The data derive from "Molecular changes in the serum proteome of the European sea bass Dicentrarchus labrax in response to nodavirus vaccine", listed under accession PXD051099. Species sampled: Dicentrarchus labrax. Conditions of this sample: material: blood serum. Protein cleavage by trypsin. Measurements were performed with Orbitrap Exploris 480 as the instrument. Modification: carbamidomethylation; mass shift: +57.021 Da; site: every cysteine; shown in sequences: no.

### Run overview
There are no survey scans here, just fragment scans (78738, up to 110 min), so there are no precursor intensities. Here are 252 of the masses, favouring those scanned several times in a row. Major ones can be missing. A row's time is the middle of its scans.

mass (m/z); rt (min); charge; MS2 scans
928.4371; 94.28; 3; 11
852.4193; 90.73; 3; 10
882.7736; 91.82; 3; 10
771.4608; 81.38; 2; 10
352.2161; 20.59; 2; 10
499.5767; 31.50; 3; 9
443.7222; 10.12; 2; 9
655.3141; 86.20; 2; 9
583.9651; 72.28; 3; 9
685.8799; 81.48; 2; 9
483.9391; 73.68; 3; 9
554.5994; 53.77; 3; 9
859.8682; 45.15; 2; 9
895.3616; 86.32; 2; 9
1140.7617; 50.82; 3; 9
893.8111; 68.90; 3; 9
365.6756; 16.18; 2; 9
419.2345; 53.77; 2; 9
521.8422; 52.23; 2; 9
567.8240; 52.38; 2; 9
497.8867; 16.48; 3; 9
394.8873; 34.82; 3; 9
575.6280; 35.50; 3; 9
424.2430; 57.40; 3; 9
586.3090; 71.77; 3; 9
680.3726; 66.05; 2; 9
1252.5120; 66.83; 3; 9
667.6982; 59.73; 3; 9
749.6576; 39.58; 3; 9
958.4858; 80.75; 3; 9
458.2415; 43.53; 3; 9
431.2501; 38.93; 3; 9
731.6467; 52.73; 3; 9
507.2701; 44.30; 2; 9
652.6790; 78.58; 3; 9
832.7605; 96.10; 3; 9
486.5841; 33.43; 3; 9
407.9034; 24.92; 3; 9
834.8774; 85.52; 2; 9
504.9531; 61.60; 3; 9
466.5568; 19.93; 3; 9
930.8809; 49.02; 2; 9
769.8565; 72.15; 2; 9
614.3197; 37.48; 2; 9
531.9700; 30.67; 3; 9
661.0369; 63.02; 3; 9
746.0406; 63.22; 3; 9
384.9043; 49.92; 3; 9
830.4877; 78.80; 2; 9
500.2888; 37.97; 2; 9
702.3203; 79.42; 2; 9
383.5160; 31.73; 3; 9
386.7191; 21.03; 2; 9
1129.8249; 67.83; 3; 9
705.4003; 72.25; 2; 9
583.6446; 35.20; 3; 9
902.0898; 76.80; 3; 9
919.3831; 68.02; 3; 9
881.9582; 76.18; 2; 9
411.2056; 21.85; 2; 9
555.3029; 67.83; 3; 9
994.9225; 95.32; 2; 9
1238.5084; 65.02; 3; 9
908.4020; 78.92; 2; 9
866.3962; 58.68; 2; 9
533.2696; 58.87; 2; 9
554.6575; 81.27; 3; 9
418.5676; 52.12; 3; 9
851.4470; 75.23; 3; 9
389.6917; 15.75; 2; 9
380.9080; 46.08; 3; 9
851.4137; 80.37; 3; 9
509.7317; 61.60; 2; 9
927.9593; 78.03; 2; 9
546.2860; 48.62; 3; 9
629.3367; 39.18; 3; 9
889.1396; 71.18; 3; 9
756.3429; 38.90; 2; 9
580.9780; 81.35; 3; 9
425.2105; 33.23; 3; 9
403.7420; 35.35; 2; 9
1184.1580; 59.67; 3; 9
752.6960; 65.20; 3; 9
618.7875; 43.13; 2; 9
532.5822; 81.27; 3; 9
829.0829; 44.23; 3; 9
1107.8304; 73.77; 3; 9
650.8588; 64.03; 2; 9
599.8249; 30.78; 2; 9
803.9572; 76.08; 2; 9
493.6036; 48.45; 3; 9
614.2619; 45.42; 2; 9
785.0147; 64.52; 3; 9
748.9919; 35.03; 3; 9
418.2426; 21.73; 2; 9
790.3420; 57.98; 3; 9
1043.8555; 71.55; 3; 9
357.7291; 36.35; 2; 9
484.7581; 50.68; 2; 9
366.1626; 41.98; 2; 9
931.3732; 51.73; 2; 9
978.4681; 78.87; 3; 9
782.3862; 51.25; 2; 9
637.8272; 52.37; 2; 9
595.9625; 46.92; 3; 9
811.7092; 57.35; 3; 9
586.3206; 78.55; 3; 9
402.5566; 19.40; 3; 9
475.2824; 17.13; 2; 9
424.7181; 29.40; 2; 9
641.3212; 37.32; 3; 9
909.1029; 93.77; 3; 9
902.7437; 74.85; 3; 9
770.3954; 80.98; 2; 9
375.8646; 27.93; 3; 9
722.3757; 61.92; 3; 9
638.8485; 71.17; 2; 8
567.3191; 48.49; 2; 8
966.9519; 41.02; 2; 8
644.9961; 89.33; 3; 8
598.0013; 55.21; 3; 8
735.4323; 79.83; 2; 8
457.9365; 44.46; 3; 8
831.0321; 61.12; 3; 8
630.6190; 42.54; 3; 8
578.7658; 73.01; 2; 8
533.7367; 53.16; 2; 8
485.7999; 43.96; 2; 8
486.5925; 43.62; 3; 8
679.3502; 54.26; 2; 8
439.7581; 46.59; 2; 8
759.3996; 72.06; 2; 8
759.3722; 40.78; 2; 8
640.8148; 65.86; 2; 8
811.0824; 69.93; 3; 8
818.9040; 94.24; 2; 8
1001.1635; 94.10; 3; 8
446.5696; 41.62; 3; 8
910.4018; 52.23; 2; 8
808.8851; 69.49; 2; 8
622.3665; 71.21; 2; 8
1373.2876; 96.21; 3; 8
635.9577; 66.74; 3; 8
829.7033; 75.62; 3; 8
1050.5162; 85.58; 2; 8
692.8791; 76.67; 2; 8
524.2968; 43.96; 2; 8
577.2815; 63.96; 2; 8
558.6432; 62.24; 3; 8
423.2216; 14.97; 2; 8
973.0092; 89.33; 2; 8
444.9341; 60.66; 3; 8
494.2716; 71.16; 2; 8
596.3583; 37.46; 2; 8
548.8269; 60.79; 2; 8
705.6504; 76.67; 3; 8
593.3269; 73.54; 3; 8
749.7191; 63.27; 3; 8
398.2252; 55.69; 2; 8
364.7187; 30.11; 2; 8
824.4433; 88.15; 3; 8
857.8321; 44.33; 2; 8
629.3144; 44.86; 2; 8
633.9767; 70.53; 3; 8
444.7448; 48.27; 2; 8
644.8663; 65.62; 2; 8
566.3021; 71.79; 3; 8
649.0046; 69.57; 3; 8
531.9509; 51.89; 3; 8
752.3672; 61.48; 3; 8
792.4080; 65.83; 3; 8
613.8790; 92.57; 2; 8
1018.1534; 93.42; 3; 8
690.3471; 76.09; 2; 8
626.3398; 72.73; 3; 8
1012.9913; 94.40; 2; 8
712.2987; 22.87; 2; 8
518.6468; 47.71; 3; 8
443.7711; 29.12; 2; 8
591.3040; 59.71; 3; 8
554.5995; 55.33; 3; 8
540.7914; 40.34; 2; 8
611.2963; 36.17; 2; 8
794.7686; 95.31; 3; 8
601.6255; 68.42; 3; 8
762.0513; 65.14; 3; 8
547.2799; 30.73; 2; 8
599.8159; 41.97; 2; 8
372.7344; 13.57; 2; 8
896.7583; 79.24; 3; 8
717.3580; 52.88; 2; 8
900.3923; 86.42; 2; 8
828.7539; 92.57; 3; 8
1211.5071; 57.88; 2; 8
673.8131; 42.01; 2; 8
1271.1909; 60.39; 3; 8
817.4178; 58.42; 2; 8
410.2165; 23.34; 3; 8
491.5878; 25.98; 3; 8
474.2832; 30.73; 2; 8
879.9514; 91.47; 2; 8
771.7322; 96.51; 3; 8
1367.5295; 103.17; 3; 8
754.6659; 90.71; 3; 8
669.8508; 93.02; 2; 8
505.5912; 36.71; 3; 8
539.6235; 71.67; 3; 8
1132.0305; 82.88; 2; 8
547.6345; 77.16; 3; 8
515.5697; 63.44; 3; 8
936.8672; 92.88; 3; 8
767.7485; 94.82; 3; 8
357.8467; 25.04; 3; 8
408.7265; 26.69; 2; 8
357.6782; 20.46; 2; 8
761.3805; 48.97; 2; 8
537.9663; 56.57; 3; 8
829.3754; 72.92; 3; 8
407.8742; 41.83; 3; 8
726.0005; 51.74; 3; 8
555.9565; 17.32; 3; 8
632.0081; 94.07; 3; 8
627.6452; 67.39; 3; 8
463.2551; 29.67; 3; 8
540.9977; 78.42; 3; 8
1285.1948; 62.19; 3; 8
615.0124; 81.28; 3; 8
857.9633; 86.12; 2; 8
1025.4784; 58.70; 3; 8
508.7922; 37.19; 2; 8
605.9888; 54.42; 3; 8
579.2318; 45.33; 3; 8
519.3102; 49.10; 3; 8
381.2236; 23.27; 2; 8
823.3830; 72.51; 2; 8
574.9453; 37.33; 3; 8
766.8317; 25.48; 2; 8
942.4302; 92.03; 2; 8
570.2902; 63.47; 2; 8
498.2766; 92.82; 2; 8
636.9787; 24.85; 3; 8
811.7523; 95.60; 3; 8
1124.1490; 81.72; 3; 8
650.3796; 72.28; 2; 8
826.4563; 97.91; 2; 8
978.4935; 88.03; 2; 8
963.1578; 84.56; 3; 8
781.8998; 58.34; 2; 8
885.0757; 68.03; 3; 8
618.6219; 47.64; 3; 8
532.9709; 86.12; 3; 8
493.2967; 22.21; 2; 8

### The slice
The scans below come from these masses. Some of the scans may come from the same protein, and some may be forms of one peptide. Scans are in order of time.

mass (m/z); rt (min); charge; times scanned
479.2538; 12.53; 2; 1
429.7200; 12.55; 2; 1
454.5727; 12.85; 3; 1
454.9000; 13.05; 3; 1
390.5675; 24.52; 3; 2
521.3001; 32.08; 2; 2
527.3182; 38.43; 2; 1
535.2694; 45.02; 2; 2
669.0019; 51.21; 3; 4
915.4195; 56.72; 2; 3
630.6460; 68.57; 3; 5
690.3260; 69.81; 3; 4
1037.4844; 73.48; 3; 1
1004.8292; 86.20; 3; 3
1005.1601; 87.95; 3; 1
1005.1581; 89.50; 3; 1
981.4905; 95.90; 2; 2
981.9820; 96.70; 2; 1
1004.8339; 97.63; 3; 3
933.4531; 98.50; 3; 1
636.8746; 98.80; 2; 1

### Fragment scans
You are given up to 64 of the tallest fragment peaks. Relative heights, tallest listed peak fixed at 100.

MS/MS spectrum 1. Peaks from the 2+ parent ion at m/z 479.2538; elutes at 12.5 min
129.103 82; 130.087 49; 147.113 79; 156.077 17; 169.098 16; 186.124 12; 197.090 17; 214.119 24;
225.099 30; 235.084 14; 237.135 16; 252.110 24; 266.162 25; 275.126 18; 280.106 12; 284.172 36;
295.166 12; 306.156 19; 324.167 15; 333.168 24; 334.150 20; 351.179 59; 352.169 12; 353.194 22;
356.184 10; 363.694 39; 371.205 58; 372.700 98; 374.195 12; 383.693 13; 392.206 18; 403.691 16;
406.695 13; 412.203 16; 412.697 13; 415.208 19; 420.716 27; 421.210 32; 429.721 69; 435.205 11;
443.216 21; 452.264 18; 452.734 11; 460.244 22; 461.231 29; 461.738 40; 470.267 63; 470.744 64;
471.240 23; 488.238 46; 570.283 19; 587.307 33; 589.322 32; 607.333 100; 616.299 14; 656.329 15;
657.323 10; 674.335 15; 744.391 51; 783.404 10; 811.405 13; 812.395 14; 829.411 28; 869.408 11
Identified fragments: 147.113 (y1), 284.172 (y2), 371.205 (y3), 607.333 (y5), 744.391 (y6), 372.700 (y6²⁺), 429.721 (y7²⁺), 214.119 (b2), 351.179 (b3), 488.238 (b4), 587.307 (b5), 674.335 (b6), 811.405 (b7), 129.103 (y1-H2O), 130.087 (y1-NH3), 266.162 (y2-H2O), 353.194 (y3-H2O), 452.264 (y4-H2O), 589.322 (y5-H2O), 295.166 (y5-H2O²⁺), 363.694 (y6-H2O²⁺), 420.716 (y7-H2O²⁺), 421.210 (y7-NH3²⁺), 197.090 (b2-NH3), 333.168 (b3-H2O), 334.150 (b3-NH3), 570.283 (b5-NH3), 656.329 (b6-H2O), 186.124 (a2), 460.244 (a4), 783.404 (a7), 470.744 (parent-NH3²⁺), 225.099 (int. SH), 237.135 (int. HV), 252.110 (int. NH), 275.126 (int. HH), 306.156 (int. HVS-H2O), 324.167 (int. HVS), 374.195 (int. HHV), 461.231 (int. HHVS)
Best match: VNHHVSHK
Match probability: 0.99
From: Transcobalamin-like C-terminal domain-containing protein (tcn2, A0A8C4IJE5)

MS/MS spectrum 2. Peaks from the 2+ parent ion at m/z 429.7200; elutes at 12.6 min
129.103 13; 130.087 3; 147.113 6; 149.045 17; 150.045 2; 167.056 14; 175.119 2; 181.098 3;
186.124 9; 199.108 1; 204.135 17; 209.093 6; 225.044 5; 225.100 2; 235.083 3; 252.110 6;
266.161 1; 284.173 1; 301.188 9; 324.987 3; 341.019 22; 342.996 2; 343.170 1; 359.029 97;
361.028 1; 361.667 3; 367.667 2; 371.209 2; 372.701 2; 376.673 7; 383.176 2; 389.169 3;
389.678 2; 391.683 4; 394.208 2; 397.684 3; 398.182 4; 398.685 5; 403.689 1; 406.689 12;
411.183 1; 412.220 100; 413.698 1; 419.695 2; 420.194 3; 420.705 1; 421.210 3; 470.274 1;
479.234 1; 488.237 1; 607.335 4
Compared with scan 1, the neutral mass is about 99.07 Da lighter. Shared peaks include scan 1's y1, y2, y3, y5 and y6²⁺. Moved by the same mass: that scan's b3 to 252.110 (b2 here), b4 to 389.169 (b3 here), b5 to 488.237 (b4 here).
Identified fragments: 147.113 (y1), 284.173 (y2), 371.209 (y3), 470.274 (y4), 607.335 (y5), 372.701 (y6²⁺), 252.110 (b2), 389.169 (b3), 488.237 (b4), 129.103 (y1-H2O), 130.087 (y1-NH3), 266.161 (y2-H2O), 235.083 (b2-NH3), 421.210 (parent-NH3²⁺)
Best match: NHHVSHK
Match probability: 0.90
From: Transcobalamin-like C-terminal domain-containing protein (tcn2, A0A8C4IJE5)

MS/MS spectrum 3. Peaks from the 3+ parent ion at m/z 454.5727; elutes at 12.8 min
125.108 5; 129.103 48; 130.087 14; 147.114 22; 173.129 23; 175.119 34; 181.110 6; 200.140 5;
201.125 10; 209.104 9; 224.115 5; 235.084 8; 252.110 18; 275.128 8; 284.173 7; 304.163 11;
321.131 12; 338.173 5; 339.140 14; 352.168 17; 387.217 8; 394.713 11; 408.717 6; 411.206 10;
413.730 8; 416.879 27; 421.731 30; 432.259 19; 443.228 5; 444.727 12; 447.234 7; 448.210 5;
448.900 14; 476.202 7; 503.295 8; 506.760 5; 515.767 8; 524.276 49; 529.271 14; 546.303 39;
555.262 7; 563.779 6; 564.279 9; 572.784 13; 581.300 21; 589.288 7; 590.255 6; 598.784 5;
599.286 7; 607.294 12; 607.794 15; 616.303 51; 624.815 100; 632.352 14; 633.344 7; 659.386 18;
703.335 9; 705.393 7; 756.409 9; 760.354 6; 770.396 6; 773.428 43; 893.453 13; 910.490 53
Identified fragments: 175.119 (y1), 304.163 (y2), 432.259 (y3), 546.303 (y4), 659.386 (y5), 773.428 (y6), 387.217 (y6²⁺), 910.490 (y7), 524.276 (y8²⁺), 581.300 (y9²⁺), 624.815 (y10²⁺), 416.879 (y10³⁺), 201.125 (b2), 589.288 (b5), 703.335 (b6), 352.168 (b6²⁺), 408.717 (b7²⁺), 529.271 (y4-NH3), 756.409 (y6-NH3), 893.453 (y7-NH3), 447.234 (y7-NH3²⁺), 515.767 (y8-NH3²⁺), 572.784 (y9-NH3²⁺), 616.303 (y10-NH3²⁺), 173.129 (a2), 448.900 (parent-NH3³⁺), 224.115 (int. NH-CO), 252.110 (int. NH), 275.128 (int. HH), 321.131 (int. SNH-H2O), 339.140 (int. SNH), 476.202 (int. SNHH)
Best match: LSNHHNLNKER
Match probability: 0.99
From: Transcobalamin-like C-terminal domain-containing protein (tcn2, A0A8C4IJE5)

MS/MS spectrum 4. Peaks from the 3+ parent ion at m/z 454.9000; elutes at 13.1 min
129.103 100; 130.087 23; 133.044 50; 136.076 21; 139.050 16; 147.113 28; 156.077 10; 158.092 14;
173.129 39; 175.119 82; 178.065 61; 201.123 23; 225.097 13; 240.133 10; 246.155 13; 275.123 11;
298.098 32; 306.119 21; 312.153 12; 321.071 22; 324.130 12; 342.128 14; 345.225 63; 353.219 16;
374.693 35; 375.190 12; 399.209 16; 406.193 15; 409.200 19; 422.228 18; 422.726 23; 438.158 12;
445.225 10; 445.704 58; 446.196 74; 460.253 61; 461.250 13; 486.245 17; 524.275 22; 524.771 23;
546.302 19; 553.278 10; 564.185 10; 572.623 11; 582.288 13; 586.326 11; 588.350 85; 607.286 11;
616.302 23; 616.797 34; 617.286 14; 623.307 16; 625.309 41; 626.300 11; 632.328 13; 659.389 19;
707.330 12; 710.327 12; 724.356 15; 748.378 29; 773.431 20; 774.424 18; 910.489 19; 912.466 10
Against scan 3, the neutral mass is about 0.98 Da heavier. The peaks in common include scan 3's b2, y1, y4, y5, y6, y7 and y8²⁺. Moved by the same mass, divided by the ion's charge: that scan's b7²⁺ to 409.200, y10²⁺ to 625.309.
Identified fragments: 175.119 (y1), 546.302 (y4), 659.389 (y5), 773.431 (y6), 910.489 (y7), 524.275 (y8²⁺), 625.309 (y10²⁺), 201.123 (b2), 409.200 (b7²⁺), 158.092 (y1-NH3), 616.302 (y10-H2O²⁺), 616.797 (y10-NH3²⁺), 173.129 (a2)
Best match: LSN[Deamidated]HHNLNKER
Match probability: 0.95
From: Transcobalamin-like C-terminal domain-containing protein (tcn2, A0A8C4IJE5)

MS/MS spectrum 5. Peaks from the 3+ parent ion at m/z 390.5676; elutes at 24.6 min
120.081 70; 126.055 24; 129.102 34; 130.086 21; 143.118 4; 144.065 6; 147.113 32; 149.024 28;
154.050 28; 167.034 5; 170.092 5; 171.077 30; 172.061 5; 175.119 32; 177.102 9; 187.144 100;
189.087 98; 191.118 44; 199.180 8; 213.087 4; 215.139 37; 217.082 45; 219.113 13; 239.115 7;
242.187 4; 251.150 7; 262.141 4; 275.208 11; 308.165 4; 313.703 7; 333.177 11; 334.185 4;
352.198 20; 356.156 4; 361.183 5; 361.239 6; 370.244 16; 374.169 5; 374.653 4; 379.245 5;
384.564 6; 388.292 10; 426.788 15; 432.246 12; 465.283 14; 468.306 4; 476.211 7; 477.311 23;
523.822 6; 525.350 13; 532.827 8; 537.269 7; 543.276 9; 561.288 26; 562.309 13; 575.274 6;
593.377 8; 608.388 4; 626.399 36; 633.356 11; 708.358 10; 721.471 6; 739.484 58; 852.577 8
Identified fragments: 147.113 (y1), 275.208 (y2), 388.292 (y3), 525.350 (y4), 626.399 (y5), 313.703 (y5²⁺), 739.484 (y6), 370.244 (y6²⁺), 426.788 (y7²⁺), 477.311 (y8²⁺), 217.082 (b2), 129.102 (y1-H2O), 130.086 (y1-NH3), 608.388 (y5-H2O), 721.471 (y6-H2O), 361.239 (y6-H2O²⁺), 468.306 (y8-H2O²⁺), 532.827 (y9-H2O²⁺), 189.087 (a2), 384.564 (parent-H2O³⁺), 334.185 (int. LTH-H2O), 352.198 (int. LTH), 379.245 (int. HLK), 465.283 (int. LLTH)
Best match: SETLLTHLKK
Match probability: 0.99
From: Transcobalamin-like C-terminal domain-containing protein (tcn2, A0A8C4IJE5)

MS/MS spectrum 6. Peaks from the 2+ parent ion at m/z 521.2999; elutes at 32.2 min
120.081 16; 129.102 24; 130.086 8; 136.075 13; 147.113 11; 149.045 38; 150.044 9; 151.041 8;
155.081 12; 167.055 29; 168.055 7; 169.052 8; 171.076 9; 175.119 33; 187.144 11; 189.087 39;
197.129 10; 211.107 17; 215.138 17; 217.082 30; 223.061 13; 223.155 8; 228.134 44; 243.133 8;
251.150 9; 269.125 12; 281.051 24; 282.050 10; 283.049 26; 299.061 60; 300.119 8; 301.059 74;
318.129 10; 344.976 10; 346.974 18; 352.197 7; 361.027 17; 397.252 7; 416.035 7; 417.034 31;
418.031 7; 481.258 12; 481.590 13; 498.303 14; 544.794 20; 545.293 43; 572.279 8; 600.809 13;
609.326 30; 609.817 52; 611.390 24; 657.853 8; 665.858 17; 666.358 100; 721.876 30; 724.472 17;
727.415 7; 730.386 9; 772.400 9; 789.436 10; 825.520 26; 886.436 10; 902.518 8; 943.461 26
Against scan 5, the neutral mass is about 128.10 Da lighter. Shared peaks include scan 5's b2 and y1. Moved by the same mass: scan 5's y4 to 397.252 (y3 here), y5 to 498.303 (y4 here), y6 to 611.390 (y5 here).
Identified fragments: 147.113 (y1), 397.252 (y3), 498.303 (y4), 611.390 (y5), 724.472 (y6), 825.520 (y7), 217.082 (b2), 318.129 (b3), 129.102 (y1-H2O), 130.086 (y1-NH3), 300.119 (b3-H2O), 189.087 (a2)
Best match: SETLLTHLK
Match probability: 0.99
From: Transcobalamin-like C-terminal domain-containing protein (tcn2, A0A8C4IJE5)

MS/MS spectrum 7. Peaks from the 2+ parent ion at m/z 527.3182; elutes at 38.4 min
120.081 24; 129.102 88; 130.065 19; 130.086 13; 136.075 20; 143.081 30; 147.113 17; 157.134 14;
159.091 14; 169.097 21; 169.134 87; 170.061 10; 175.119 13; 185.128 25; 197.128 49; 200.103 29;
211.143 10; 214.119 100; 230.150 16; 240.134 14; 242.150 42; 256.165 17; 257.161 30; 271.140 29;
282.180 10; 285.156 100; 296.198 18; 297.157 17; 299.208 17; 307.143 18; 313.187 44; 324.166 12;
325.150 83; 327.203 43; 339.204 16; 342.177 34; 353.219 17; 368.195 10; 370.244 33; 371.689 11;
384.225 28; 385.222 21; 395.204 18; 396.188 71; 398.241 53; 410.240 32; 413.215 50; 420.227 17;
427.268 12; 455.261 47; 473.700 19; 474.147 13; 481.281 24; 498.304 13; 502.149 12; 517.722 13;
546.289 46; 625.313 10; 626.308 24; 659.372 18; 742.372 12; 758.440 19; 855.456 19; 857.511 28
Identified fragments: 147.113 (y1), 546.289 (y5), 659.372 (y6), 758.440 (y7), 857.511 (y8), 197.128 (b2), 296.198 (b3), 129.102 (y1-H2O), 130.086 (y1-NH3), 230.150 (y2-H2O), 169.134 (a2)
Best match: PVVVLPSNTK
Match probability: 0.99
From: Transcobalamin-like C-terminal domain-containing protein (tcn2, A0A8C4IJE5)

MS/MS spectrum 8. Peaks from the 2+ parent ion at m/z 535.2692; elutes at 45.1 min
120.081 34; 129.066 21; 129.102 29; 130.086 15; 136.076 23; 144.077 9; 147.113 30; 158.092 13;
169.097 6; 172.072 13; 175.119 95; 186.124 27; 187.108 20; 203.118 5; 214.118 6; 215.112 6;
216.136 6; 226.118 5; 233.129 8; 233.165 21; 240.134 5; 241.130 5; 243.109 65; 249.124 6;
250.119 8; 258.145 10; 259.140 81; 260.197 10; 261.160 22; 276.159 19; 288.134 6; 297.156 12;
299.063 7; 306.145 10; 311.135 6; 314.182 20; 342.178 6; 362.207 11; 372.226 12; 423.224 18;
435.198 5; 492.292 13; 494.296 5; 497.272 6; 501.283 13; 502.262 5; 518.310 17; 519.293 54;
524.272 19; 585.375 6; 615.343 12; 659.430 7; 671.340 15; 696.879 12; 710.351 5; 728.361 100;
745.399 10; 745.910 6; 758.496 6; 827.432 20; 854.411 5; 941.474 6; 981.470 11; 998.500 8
Identified fragments: 147.113 (y1), 276.159 (y2), 423.224 (y3), 524.272 (y4), 671.340 (y5), 728.361 (y6), 827.432 (y7), 941.474 (y8), 998.500 (y9), 129.066 (b2), 243.109 (b3), 342.178 (b4), 129.102 (y1-H2O), 130.086 (y1-NH3), 258.145 (y2-H2O), 710.351 (y6-H2O), 981.470 (y9-NH3), 215.112 (a3), 314.182 (a4), 288.134 (int. GFT-H2O), 306.145 (int. GFT), 120.081 (imm F)
Best match: AGNVGFTFEK
Match probability: 0.99
From: Transcobalamin-like C-terminal domain-containing protein (tcn2, A0A8C4IJE5)

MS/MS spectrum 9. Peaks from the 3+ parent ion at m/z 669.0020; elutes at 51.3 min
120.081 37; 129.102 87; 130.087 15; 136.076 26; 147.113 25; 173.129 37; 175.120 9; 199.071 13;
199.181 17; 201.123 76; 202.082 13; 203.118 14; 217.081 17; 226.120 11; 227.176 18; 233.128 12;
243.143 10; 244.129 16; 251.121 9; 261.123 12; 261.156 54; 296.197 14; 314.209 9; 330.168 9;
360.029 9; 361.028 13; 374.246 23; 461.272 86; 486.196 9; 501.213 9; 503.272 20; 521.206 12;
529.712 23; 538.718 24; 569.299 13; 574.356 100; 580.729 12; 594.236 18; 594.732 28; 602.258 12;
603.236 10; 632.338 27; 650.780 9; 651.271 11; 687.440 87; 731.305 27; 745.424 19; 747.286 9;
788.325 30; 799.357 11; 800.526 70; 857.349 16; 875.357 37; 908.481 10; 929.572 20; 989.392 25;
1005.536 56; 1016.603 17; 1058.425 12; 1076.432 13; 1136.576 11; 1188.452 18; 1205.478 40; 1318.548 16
Identified fragments: 147.113 (y1), 261.156 (y2), 374.246 (y3), 461.272 (y4), 574.356 (y5), 687.440 (y6), 800.526 (y7), 929.572 (y8), 1016.603 (y9), 501.213 (b4), 602.258 (b5), 731.305 (b6), 788.325 (b7), 875.357 (b8), 989.392 (b9), 1076.432 (b10), 538.718 (b10²⁺), 1205.478 (b11), 603.236 (b11²⁺), 1318.548 (b12), 129.102 (y1-H2O), 130.087 (y1-NH3), 243.143 (y2-H2O), 244.129 (y2-NH3), 857.349 (b8-H2O), 486.196 (b9-H2O²⁺), 1058.425 (b10-H2O), 529.712 (b10-H2O²⁺), 1188.452 (b11-NH3), 594.236 (b11-H2O²⁺), 594.732 (b11-NH3²⁺), 650.780 (b12-H2O²⁺), 651.271 (b12-NH3²⁺), 173.129 (int. LS-CO), 199.071 (int. DT-H2O), 199.181 (int. LL-CO), 201.123 (int. LS), 202.082 (int. SN), 217.081 (int. DT), 227.176 (int. LL), 296.197 (int. LLS-H2O), 314.209 (int. LLS), 330.168 (int. SEL)
Best match: KPCDTEGSNSELLLSLNK
Match probability: 0.99
From: Transcobalamin-like C-terminal domain-containing protein (tcn2, A0A8C4IJE5)

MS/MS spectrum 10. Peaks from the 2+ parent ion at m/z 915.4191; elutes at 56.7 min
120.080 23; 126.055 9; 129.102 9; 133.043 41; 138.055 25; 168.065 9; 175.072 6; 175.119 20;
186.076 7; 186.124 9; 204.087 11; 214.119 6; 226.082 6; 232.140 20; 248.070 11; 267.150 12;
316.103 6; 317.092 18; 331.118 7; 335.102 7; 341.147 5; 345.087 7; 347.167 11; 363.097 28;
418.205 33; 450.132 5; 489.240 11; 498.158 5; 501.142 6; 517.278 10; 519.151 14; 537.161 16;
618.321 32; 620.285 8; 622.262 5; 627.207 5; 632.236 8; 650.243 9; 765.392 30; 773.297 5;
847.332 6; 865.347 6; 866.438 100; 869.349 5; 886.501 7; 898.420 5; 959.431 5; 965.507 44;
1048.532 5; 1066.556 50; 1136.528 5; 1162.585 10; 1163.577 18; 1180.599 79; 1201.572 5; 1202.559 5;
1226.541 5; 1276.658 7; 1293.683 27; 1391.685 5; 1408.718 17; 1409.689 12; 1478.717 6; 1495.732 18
Identified fragments: 175.119 (y1), 418.205 (y3), 517.278 (y4), 618.321 (y5), 765.392 (y6), 866.438 (y7), 965.507 (y8), 1066.556 (y9), 1180.599 (y10), 1293.683 (y11), 1408.718 (y12), 1495.732 (y13), 175.072 (b2), 335.102 (b3), 537.161 (b5), 650.243 (b6), 865.347 (b8), 1162.585 (y10-H2O), 1163.577 (y10-NH3), 1276.658 (y11-NH3), 1391.685 (y12-NH3), 1478.717 (y13-NH3), 317.092 (b3-H2O), 519.151 (b5-H2O), 632.236 (b6-H2O), 847.332 (b8-H2O), 186.124 (int. VN-CO), 214.119 (int. VN), 248.070 (int. SC), 345.087 (int. CSD-H2O), 363.097 (int. CSD), 450.132 (int. SCSD), 120.080 (imm F), 133.043 (imm C(cam))
Best match: SSCSDLNTVTFTVNER
Match probability: 0.99
From: Transcobalamin-like C-terminal domain-containing protein (tcn2, A0A8C4IJE5)

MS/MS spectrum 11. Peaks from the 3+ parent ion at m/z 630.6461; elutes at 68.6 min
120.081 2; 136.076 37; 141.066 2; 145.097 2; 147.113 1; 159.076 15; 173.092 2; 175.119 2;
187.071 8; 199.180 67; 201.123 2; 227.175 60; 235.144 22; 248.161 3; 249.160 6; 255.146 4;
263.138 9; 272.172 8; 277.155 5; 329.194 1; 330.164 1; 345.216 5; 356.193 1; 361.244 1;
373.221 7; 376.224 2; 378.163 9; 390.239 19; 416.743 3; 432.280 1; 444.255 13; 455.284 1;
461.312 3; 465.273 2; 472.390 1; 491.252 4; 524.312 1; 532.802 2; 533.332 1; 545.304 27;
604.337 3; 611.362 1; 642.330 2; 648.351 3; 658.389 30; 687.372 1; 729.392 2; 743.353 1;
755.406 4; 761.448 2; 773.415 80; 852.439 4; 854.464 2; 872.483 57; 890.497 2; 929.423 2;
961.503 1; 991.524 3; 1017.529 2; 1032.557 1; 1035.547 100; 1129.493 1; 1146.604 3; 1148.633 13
Identified fragments: 147.113 (y1), 248.161 (y2), 361.244 (y3), 432.280 (y4), 533.332 (y5), 648.351 (y6), 761.448 (y7), 890.497 (y8), 961.503 (y9), 1032.557 (y10), 1146.604 (y11), 642.330 (y12²⁺), 852.439 (y16²⁺), 187.071 (b2), 929.423 (b9), 1129.493 (b11), 872.483 (y8-H2O), 159.076 (a2), 330.164 (int. LDT), 136.076 (imm Y)
Best match: DAGSYLHNAAELDTALTK
Match probability: 0.99
From: Transcobalamin-like C-terminal domain-containing protein (tcn2, A0A8C4IJE5)
Looks chimeric with: ILYVDLTATPR (2+), giving 175.119 (y1), 227.175 (b2), 272.172 (y2), 373.221 (y3), 390.239 (b3), 444.255 (y4), 545.304 (y5), 604.337 (b5), 658.389 (y6), 773.415 (y7), 1035.547 (y9), 1148.633 (y10)

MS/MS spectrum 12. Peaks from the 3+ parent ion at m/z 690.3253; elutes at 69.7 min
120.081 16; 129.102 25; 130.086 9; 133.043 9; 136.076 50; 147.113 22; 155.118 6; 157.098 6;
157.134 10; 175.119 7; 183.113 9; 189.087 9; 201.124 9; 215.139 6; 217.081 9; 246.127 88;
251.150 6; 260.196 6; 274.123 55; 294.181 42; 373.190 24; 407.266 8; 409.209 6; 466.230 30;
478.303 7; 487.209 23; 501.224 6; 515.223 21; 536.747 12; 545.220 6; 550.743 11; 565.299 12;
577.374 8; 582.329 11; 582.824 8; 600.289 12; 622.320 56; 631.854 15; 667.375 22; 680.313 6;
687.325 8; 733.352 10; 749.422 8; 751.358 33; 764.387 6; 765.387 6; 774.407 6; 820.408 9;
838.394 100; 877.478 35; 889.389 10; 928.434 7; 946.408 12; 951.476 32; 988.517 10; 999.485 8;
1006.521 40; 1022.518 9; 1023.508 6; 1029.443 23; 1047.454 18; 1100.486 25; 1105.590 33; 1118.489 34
Identified fragments: 147.113 (y1), 294.181 (y2), 409.209 (y3), 466.230 (y4), 565.299 (y5), 622.320 (y6), 751.358 (y7), 838.394 (y8), 951.476 (y9), 1022.518 (y10), 487.209 (b3), 600.289 (b4), 687.325 (b5), 889.389 (b7), 946.408 (b8), 1047.454 (b9), 1118.489 (b10), 129.102 (y1-H2O), 130.086 (y1-NH3), 733.352 (y7-H2O), 1029.443 (b9-H2O), 515.223 (b9-H2O²⁺), 1100.486 (b10-H2O), 550.743 (b10-H2O²⁺), 157.098 (int. GV), 183.113 (int. LS-H2O), 189.087 (int. SE-CO), 201.124 (int. LS), 217.081 (int. SE), 251.150 (int. HL), 120.081 (imm F), 136.076 (imm Y)
Best match: YWHLSSDGTALSEGVGDFK
Match probability: 0.99
From: Transcobalamin-like C-terminal domain-containing protein (tcn2, A0A8C4IJE5)
Looks chimeric with: CLVEGAGDVAFIK (2+), giving 260.196 (y2), 274.123 (b2), 373.190 (b3), 407.266 (y3), 478.303 (y4), 577.374 (y5), 749.422 (y7), 877.478 (y9), 1006.521 (y10), 1105.590 (y11)

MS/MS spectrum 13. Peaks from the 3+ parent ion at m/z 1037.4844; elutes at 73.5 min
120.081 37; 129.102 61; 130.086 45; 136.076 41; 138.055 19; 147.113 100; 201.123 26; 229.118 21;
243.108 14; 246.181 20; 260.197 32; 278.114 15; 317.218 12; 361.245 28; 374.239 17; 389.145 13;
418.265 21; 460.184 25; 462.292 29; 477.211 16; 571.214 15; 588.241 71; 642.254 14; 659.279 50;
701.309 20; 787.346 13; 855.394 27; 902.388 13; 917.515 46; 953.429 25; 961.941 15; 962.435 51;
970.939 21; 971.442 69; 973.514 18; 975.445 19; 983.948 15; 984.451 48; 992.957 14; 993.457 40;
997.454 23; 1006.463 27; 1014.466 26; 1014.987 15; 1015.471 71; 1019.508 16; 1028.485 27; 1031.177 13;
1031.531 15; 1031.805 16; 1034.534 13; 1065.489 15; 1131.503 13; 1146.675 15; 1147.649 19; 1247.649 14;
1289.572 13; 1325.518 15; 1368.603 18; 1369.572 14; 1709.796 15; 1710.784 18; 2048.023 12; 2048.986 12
Identified fragments: 147.113 (y1), 246.181 (y2), 962.435 (b9), 129.102 (y1-H2O), 130.086 (y1-NH3), 1031.805 (parent-NH3³⁺), 120.081 (imm F), 136.076 (imm Y)
Best match: LAFEDVDATELYPCVMFYSSN[Deamidated]PGEKVK
Match probability: 0.35
From: HECT-type E3 ubiquitin transferase (herc1, A0A8P4K8I1), if the peptide is right

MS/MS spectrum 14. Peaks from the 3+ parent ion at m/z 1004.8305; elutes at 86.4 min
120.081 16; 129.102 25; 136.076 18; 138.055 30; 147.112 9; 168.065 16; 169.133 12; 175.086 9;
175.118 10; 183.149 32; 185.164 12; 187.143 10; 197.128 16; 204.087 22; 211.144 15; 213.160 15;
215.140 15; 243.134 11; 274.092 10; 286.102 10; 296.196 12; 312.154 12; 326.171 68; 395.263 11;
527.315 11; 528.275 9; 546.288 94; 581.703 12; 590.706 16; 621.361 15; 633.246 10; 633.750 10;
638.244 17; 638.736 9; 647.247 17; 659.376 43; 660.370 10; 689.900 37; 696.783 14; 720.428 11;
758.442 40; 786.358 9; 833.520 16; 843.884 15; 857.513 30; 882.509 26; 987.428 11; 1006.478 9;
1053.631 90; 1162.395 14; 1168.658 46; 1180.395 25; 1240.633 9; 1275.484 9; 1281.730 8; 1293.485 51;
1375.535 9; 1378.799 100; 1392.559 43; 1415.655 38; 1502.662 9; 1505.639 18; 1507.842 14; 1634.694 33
Relative to scan 7, this peptide measures about 1958.85 Da heavier. Shared peaks include that scan's y1, y5, y6, y7 and y8.
Identified fragments: 147.112 (y1), 546.288 (y5), 659.376 (y6), 758.442 (y7), 857.513 (y8), 1053.631 (y10), 527.315 (y10²⁺), 1168.658 (y11), 1281.730 (y12), 1378.799 (y13), 689.900 (y13²⁺), 1507.842 (y14), 1180.395 (b10), 590.706 (b10²⁺), 1293.485 (b11), 647.247 (b11²⁺), 1392.559 (b12), 696.783 (b12²⁺), 1505.639 (b13), 1634.694 (b14), 129.102 (y1-H2O), 528.275 (y5-H2O), 1162.395 (b10-H2O), 581.703 (b10-H2O²⁺), 1275.484 (b11-H2O), 638.244 (b11-H2O²⁺), 638.736 (b11-NH3²⁺), 1375.535 (b12-NH3), 169.133 (int. PV-CO), 183.149 (int. PI-CO), 185.164 (int. LV-CO), 187.143 (int. TL-CO), 197.128 (int. PV), 211.144 (int. PI), 213.160 (int. LV), 215.140 (int. TL), 243.134 (int. LE), 296.196 (int. PVV), 312.154 (int. DPV), 326.171 (int. PID), 395.263 (int. PVVV), 621.361 (int. PIDPVV)
Best match: SKECDNDDDTLVLEPIDPVVVLPSNTK
Match probability: 0.99
From: Transcobalamin-like C-terminal domain-containing protein (tcn2, A0A8C4IJE5)

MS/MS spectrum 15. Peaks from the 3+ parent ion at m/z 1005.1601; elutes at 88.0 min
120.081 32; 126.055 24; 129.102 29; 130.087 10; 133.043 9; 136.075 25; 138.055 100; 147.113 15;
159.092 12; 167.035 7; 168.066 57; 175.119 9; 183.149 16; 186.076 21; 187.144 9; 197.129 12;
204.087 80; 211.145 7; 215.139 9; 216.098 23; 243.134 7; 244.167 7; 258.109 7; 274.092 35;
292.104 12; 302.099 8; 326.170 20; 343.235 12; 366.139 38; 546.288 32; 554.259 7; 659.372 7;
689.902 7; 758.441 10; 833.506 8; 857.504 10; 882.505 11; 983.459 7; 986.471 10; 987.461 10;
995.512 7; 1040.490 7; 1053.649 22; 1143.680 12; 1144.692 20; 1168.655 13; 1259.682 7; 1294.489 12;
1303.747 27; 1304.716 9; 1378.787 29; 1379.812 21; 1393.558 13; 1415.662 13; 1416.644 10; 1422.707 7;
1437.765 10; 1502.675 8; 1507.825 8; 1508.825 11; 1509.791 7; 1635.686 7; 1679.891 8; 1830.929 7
Against scan 14, this peptide measures about 0.99 Da heavier. The peaks in common include that scan's y6, y7, y8, y10, y11, y13, y13²⁺ and y14. Moved by the same mass: scan 14's b11 to 1294.489, b12 to 1393.558, b14 to 1635.686.
Identified fragments: 147.113 (y1), 546.288 (y5), 659.372 (y6), 758.441 (y7), 857.504 (y8), 1053.649 (y10), 1168.655 (y11), 1378.787 (y13), 689.902 (y13²⁺), 1507.825 (y14), 1294.489 (b11), 1393.558 (b12), 1635.686 (b14), 129.102 (y1-H2O), 130.087 (y1-NH3), 133.043 (imm C(cam)), 1508.825 (y14+i)
Best match: SKECDN[Deamidated]DDDTLVLEPIDPVVVLPSNTK
Match probability: 0.75
From: Transcobalamin-like C-terminal domain-containing protein (tcn2, A0A8C4IJE5), if the peptide is right

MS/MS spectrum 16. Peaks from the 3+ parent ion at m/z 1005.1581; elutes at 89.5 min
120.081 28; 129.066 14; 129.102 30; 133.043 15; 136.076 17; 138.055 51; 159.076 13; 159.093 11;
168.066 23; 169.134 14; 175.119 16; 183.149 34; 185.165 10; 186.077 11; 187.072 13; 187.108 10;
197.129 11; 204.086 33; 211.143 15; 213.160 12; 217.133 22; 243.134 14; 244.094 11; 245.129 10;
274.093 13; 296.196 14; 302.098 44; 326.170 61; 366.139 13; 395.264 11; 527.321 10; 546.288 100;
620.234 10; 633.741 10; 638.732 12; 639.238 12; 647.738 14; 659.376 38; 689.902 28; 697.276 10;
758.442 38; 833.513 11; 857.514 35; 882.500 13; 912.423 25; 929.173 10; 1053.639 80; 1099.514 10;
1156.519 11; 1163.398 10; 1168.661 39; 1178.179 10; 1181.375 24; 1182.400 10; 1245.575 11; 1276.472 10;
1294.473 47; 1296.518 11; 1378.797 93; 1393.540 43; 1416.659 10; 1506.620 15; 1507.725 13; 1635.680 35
Relative to scan 14, this peptide measures about 0.98 Da heavier. Recurring here: that scan's y6, y7, y8, y10, y10²⁺, y11, y13 and y13²⁺. Moved by the same mass, divided by the ion's charge: that scan's b10 to 1181.375, b11 to 1294.473, b11²⁺ to 647.738, b12 to 1393.540, b12²⁺ to 697.276.
Identified fragments: 546.288 (y5), 659.376 (y6), 758.442 (y7), 857.514 (y8), 1053.639 (y10), 527.321 (y10²⁺), 1168.661 (y11), 1378.797 (y13), 689.902 (y13²⁺), 620.234 (b5), 1181.375 (b10), 1294.473 (b11), 647.738 (b11²⁺), 1393.540 (b12), 697.276 (b12²⁺), 1506.620 (b13), 1635.680 (b14), 129.102 (y1-H2O), 1163.398 (b10-H2O), 1276.472 (b11-H2O), 638.732 (b11-H2O²⁺), 639.238 (b11-NH3²⁺), 169.134 (int. PV-CO), 183.149 (int. PI-CO), 185.165 (int. LV-CO), 197.129 (int. PV), 211.143 (int. PI), 213.160 (int. LV), 243.134 (int. LE), 296.196 (int. PVV), 326.170 (int. PID), 395.264 (int. PVVV), 133.043 (imm C(cam))
Best match: SKECDN[Deamidated]DDDTLVLEPIDPVVVLPSNTK
Match probability: 0.80
From: Transcobalamin-like C-terminal domain-containing protein (tcn2, A0A8C4IJE5), if the peptide is right

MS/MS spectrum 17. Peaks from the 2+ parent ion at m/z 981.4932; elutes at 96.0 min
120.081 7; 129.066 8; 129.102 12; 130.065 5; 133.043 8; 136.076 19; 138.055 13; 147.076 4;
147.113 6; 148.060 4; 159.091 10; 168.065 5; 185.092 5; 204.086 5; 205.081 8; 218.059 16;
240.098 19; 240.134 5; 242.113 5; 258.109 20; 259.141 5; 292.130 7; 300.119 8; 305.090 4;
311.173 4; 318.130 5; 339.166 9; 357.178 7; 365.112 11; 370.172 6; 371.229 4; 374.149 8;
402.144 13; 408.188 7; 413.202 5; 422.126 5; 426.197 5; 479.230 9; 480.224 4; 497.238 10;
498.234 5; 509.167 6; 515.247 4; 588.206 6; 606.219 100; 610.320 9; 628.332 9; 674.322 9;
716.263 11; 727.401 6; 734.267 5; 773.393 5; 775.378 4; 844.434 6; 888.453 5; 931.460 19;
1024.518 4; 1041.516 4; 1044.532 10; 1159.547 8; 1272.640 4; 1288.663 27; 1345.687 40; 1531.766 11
Identified fragments: 773.393 (y7), 844.434 (y8), 931.460 (y9), 1044.532 (y10), 1345.687 (y13), 1531.766 (y14), 318.130 (b3), 674.322 (b6), 1288.663 (b12), 300.119 (b3-H2O), 413.202 (b4-H2O), 371.229 (int. LSAV), 120.081 (imm F), 159.091 (imm W)
Best match: ETSLWGPFLSAVNGEQAR
Match probability: 0.99
From: Transcobalamin-like C-terminal domain-containing protein (tcn2, A0A8C4IJE5)

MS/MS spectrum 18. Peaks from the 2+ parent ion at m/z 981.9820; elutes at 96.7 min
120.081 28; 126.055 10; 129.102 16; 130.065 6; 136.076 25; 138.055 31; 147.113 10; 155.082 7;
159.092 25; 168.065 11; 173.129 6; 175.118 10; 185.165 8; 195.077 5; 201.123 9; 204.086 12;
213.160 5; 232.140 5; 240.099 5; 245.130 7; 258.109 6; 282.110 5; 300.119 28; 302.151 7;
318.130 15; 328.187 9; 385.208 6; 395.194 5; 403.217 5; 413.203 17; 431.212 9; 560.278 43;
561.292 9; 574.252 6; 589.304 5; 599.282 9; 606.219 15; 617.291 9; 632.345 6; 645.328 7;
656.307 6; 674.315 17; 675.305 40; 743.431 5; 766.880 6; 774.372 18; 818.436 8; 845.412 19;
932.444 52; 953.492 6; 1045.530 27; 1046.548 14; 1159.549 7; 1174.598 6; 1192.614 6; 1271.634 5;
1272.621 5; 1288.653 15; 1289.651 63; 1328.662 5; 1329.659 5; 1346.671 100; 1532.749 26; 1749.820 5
Relative to scan 17, this peptide measures about 0.98 Da heavier. Recurring here: that scan's b3, b6 and b12. Shifted by that mass: scan 17's y7 to 774.372, y8 to 845.412, y9 to 932.444, y10 to 1045.530, y13 to 1346.671.
Identified fragments: 175.118 (y1), 560.278 (y5), 675.305 (y6), 774.372 (y7), 845.412 (y8), 932.444 (y9), 1045.530 (y10), 1289.651 (y12), 645.328 (y12²⁺), 1346.671 (y13), 1532.749 (y14), 766.880 (y14²⁺), 318.130 (b3), 431.212 (b4), 617.291 (b5), 674.315 (b6), 1288.653 (b12), 1174.598 (y11-H2O), 1271.634 (y12-H2O), 1272.621 (y12-NH3), 1328.662 (y13-H2O), 300.119 (b3-H2O), 413.203 (b4-H2O), 599.282 (b5-H2O), 656.307 (b6-H2O), 403.217 (a4), 155.082 (int. GP), 173.129 (int. SL-CO), 201.123 (int. SL), 240.099 (int. EQ-H2O), 245.130 (int. PF), 258.109 (int. EQ), 302.151 (int. GPF), 120.081 (imm F), 159.092 (imm W), 1329.659 (y13-H2O+i)
Best match: ETSLWGPFLSAVN[Deamidated]GEQAR
Match probability: 0.99
From: Transcobalamin-like C-terminal domain-containing protein (tcn2, A0A8C4IJE5)

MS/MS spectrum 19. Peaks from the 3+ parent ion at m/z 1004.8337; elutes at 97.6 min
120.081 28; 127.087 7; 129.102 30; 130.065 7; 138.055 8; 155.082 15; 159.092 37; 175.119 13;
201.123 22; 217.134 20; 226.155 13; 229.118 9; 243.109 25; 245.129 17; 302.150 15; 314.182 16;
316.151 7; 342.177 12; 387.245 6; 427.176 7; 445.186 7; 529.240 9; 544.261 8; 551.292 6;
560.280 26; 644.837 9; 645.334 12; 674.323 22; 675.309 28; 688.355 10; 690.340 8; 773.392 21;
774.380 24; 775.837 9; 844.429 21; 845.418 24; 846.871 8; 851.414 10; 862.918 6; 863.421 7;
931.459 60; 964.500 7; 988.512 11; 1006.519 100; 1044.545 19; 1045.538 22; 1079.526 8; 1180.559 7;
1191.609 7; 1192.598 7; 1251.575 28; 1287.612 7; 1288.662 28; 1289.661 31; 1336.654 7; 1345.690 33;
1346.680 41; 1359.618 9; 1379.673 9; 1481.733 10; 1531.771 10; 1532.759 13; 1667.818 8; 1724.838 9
Compared with scan 17, this peptide measures about 1050.51 Da heavier. Shared peaks include that scan's y7, y8, y9, y10, y13 and y14. Moved by the same mass: that scan's b6 to 1724.838 (b16 here).
Identified fragments: 175.119 (y1), 560.280 (y5), 674.323 (y6), 773.392 (y7), 844.429 (y8), 931.459 (y9), 1044.545 (y10), 1191.609 (y11), 1288.662 (y12), 644.837 (y12²⁺), 1345.690 (y13), 1531.771 (y14), 1045.538 (y19²⁺), 243.109 (b3), 342.177 (b4), 1180.559 (b11), 1481.733 (b14), 1667.818 (b15), 1724.838 (b16), 862.918 (b16²⁺), 529.240 (b6-NH3), 314.182 (a4), 127.087 (int. GP-CO), 155.082 (int. GP), 201.123 (int. SL), 217.134 (int. PF-CO), 245.129 (int. PF), 302.150 (int. GPF), 120.081 (imm F), 159.092 (imm W), 645.334 (y12²⁺+i), 863.421 (b16²⁺+i), 1289.661 (y12+i)
Best match: AGNVGFTFEKETSLWGPFLSAVNGEQAR
Match probability: 0.99
From: Transcobalamin-like C-terminal domain-containing protein (tcn2, A0A8C4IJE5)

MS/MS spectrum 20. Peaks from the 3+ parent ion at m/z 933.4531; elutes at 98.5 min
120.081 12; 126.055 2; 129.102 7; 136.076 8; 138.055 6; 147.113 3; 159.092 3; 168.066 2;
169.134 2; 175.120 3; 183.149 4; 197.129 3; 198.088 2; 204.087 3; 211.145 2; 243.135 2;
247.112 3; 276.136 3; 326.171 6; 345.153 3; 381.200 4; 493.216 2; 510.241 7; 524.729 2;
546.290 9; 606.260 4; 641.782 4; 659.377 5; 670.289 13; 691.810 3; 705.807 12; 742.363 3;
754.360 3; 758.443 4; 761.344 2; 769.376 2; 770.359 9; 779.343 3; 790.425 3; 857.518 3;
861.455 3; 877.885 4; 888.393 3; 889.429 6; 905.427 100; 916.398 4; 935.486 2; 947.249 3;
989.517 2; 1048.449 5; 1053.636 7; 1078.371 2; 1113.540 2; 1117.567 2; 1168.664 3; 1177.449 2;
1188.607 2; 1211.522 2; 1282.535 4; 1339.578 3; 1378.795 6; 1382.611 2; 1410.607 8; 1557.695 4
Identified fragments: 147.113 (y1), 546.290 (y5), 659.377 (y6), 758.443 (y7), 857.518 (y8), 1053.636 (y10), 1168.664 (y11), 1378.795 (y13), 1078.371 (b9), 1177.449 (b10), 129.102 (y1-H2O), 1188.607 (y22-NH3²⁺)
Best match: ECDNDDDTLVLEPIDPVVVLPSNTK as its M+1 isotope
Match probability: 0.90
From: Transcobalamin-like C-terminal domain-containing protein (tcn2, A0A8C4IJE5)

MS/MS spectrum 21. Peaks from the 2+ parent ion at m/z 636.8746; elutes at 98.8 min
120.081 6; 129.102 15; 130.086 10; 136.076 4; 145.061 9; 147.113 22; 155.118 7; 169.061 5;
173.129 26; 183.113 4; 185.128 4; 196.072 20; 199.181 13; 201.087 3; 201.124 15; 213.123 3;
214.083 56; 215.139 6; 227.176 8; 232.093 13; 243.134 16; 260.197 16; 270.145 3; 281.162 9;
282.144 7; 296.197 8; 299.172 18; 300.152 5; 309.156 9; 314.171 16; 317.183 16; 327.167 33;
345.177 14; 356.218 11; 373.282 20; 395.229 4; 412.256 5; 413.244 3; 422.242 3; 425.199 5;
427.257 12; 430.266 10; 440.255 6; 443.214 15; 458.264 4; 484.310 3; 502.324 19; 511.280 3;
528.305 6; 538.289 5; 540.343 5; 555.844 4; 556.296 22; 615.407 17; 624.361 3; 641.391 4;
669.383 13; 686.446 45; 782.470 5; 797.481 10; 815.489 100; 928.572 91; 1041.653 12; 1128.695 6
Identified fragments: 147.113 (y1), 260.197 (y2), 373.282 (y3), 502.324 (y4), 615.407 (y5), 686.446 (y6), 815.489 (y7), 928.572 (y8), 1041.653 (y9), 1128.695 (y10), 145.061 (b2), 232.093 (b3), 345.177 (b4), 458.264 (b5), 129.102 (y1-H2O), 130.086 (y1-NH3), 484.310 (y4-H2O), 797.481 (y7-H2O), 555.844 (y10-H2O²⁺), 214.083 (b3-H2O), 327.167 (b4-H2O), 440.255 (b5-H2O), 317.183 (a4), 430.266 (a5), 173.129 (int. SL-CO), 183.113 (int. SL-H2O), 185.128 (int. AL), 199.181 (int. LL-CO), 201.087 (int. EA), 201.124 (int. SL), 215.139 (int. LE-CO), 227.176 (int. LL), 243.134 (int. LE), 314.171 (int. LEA), 356.218 (int. LLE), 427.257 (int. LLEA), 443.214 (int. EALE)
Best match: GSSLLEALELLK
Match probability: 0.99
From: Transcobalamin-like C-terminal domain-containing protein (tcn2, A0A8C4IJE5)

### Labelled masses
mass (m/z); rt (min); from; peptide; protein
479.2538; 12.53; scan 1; VNHHVSHK; tcn2
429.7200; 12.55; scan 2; NHHVSHK; tcn2
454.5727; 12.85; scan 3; LSNHHNLNKER; tcn2
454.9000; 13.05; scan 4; LSN[Deamidated]HHNLNKER; tcn2
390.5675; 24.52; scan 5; SETLLTHLKK; tcn2
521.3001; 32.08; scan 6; SETLLTHLK; tcn2
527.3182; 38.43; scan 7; PVVVLPSNTK; tcn2
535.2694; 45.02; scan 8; AGNVGFTFEK; tcn2
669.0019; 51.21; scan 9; KPCDTEGSNSELLLSLNK; tcn2
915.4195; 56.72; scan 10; SSCSDLNTVTFTVNER; tcn2
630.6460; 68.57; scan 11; DAGSYLHNAAELDTALTK; tcn2
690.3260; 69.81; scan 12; YWHLSSDGTALSEGVGDFK; tcn2
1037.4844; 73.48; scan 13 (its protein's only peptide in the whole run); LAFEDVDATELYPCVMFYSSN[Deamidated]PGEKVK (only a guess); herc1, if the peptide is right (rests on one peptide)
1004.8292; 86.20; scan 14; SKECDNDDDTLVLEPIDPVVVLPSNTK; tcn2
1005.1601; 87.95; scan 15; SKECDN[Deamidated]DDDTLVLEPIDPVVVLPSNTK (uncertain); tcn2, if the peptide is right
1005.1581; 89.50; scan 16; SKECDN[Deamidated]DDDTLVLEPIDPVVVLPSNTK (uncertain); tcn2, if the peptide is right
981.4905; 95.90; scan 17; ETSLWGPFLSAVNGEQAR; tcn2
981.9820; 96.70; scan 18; ETSLWGPFLSAVN[Deamidated]GEQAR; tcn2
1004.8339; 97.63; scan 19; AGNVGFTFEKETSLWGPFLSAVNGEQAR; tcn2
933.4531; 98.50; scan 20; ECDNDDDTLVLEPIDPVVVLPSNTK as its M+1 isotope; tcn2
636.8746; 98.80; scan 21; GSSLLEALELLK; tcn2

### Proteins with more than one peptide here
- Scans 1, 2, 3, 4, 5, 6, 7, 8, 9, 10, 11, 12, 14, 17, 18, 19, 20 and 21: 16 peptides of Transcobalamin-like C-terminal domain-containing protein (tcn2, A0A8C4IJE5). These scans cover residues 17-34, 57-67, 104-129, 165-172, 205-222, 299-325, 349-388 and 394-412 of its 426 residues. Scans 15 and 16 may belong here too.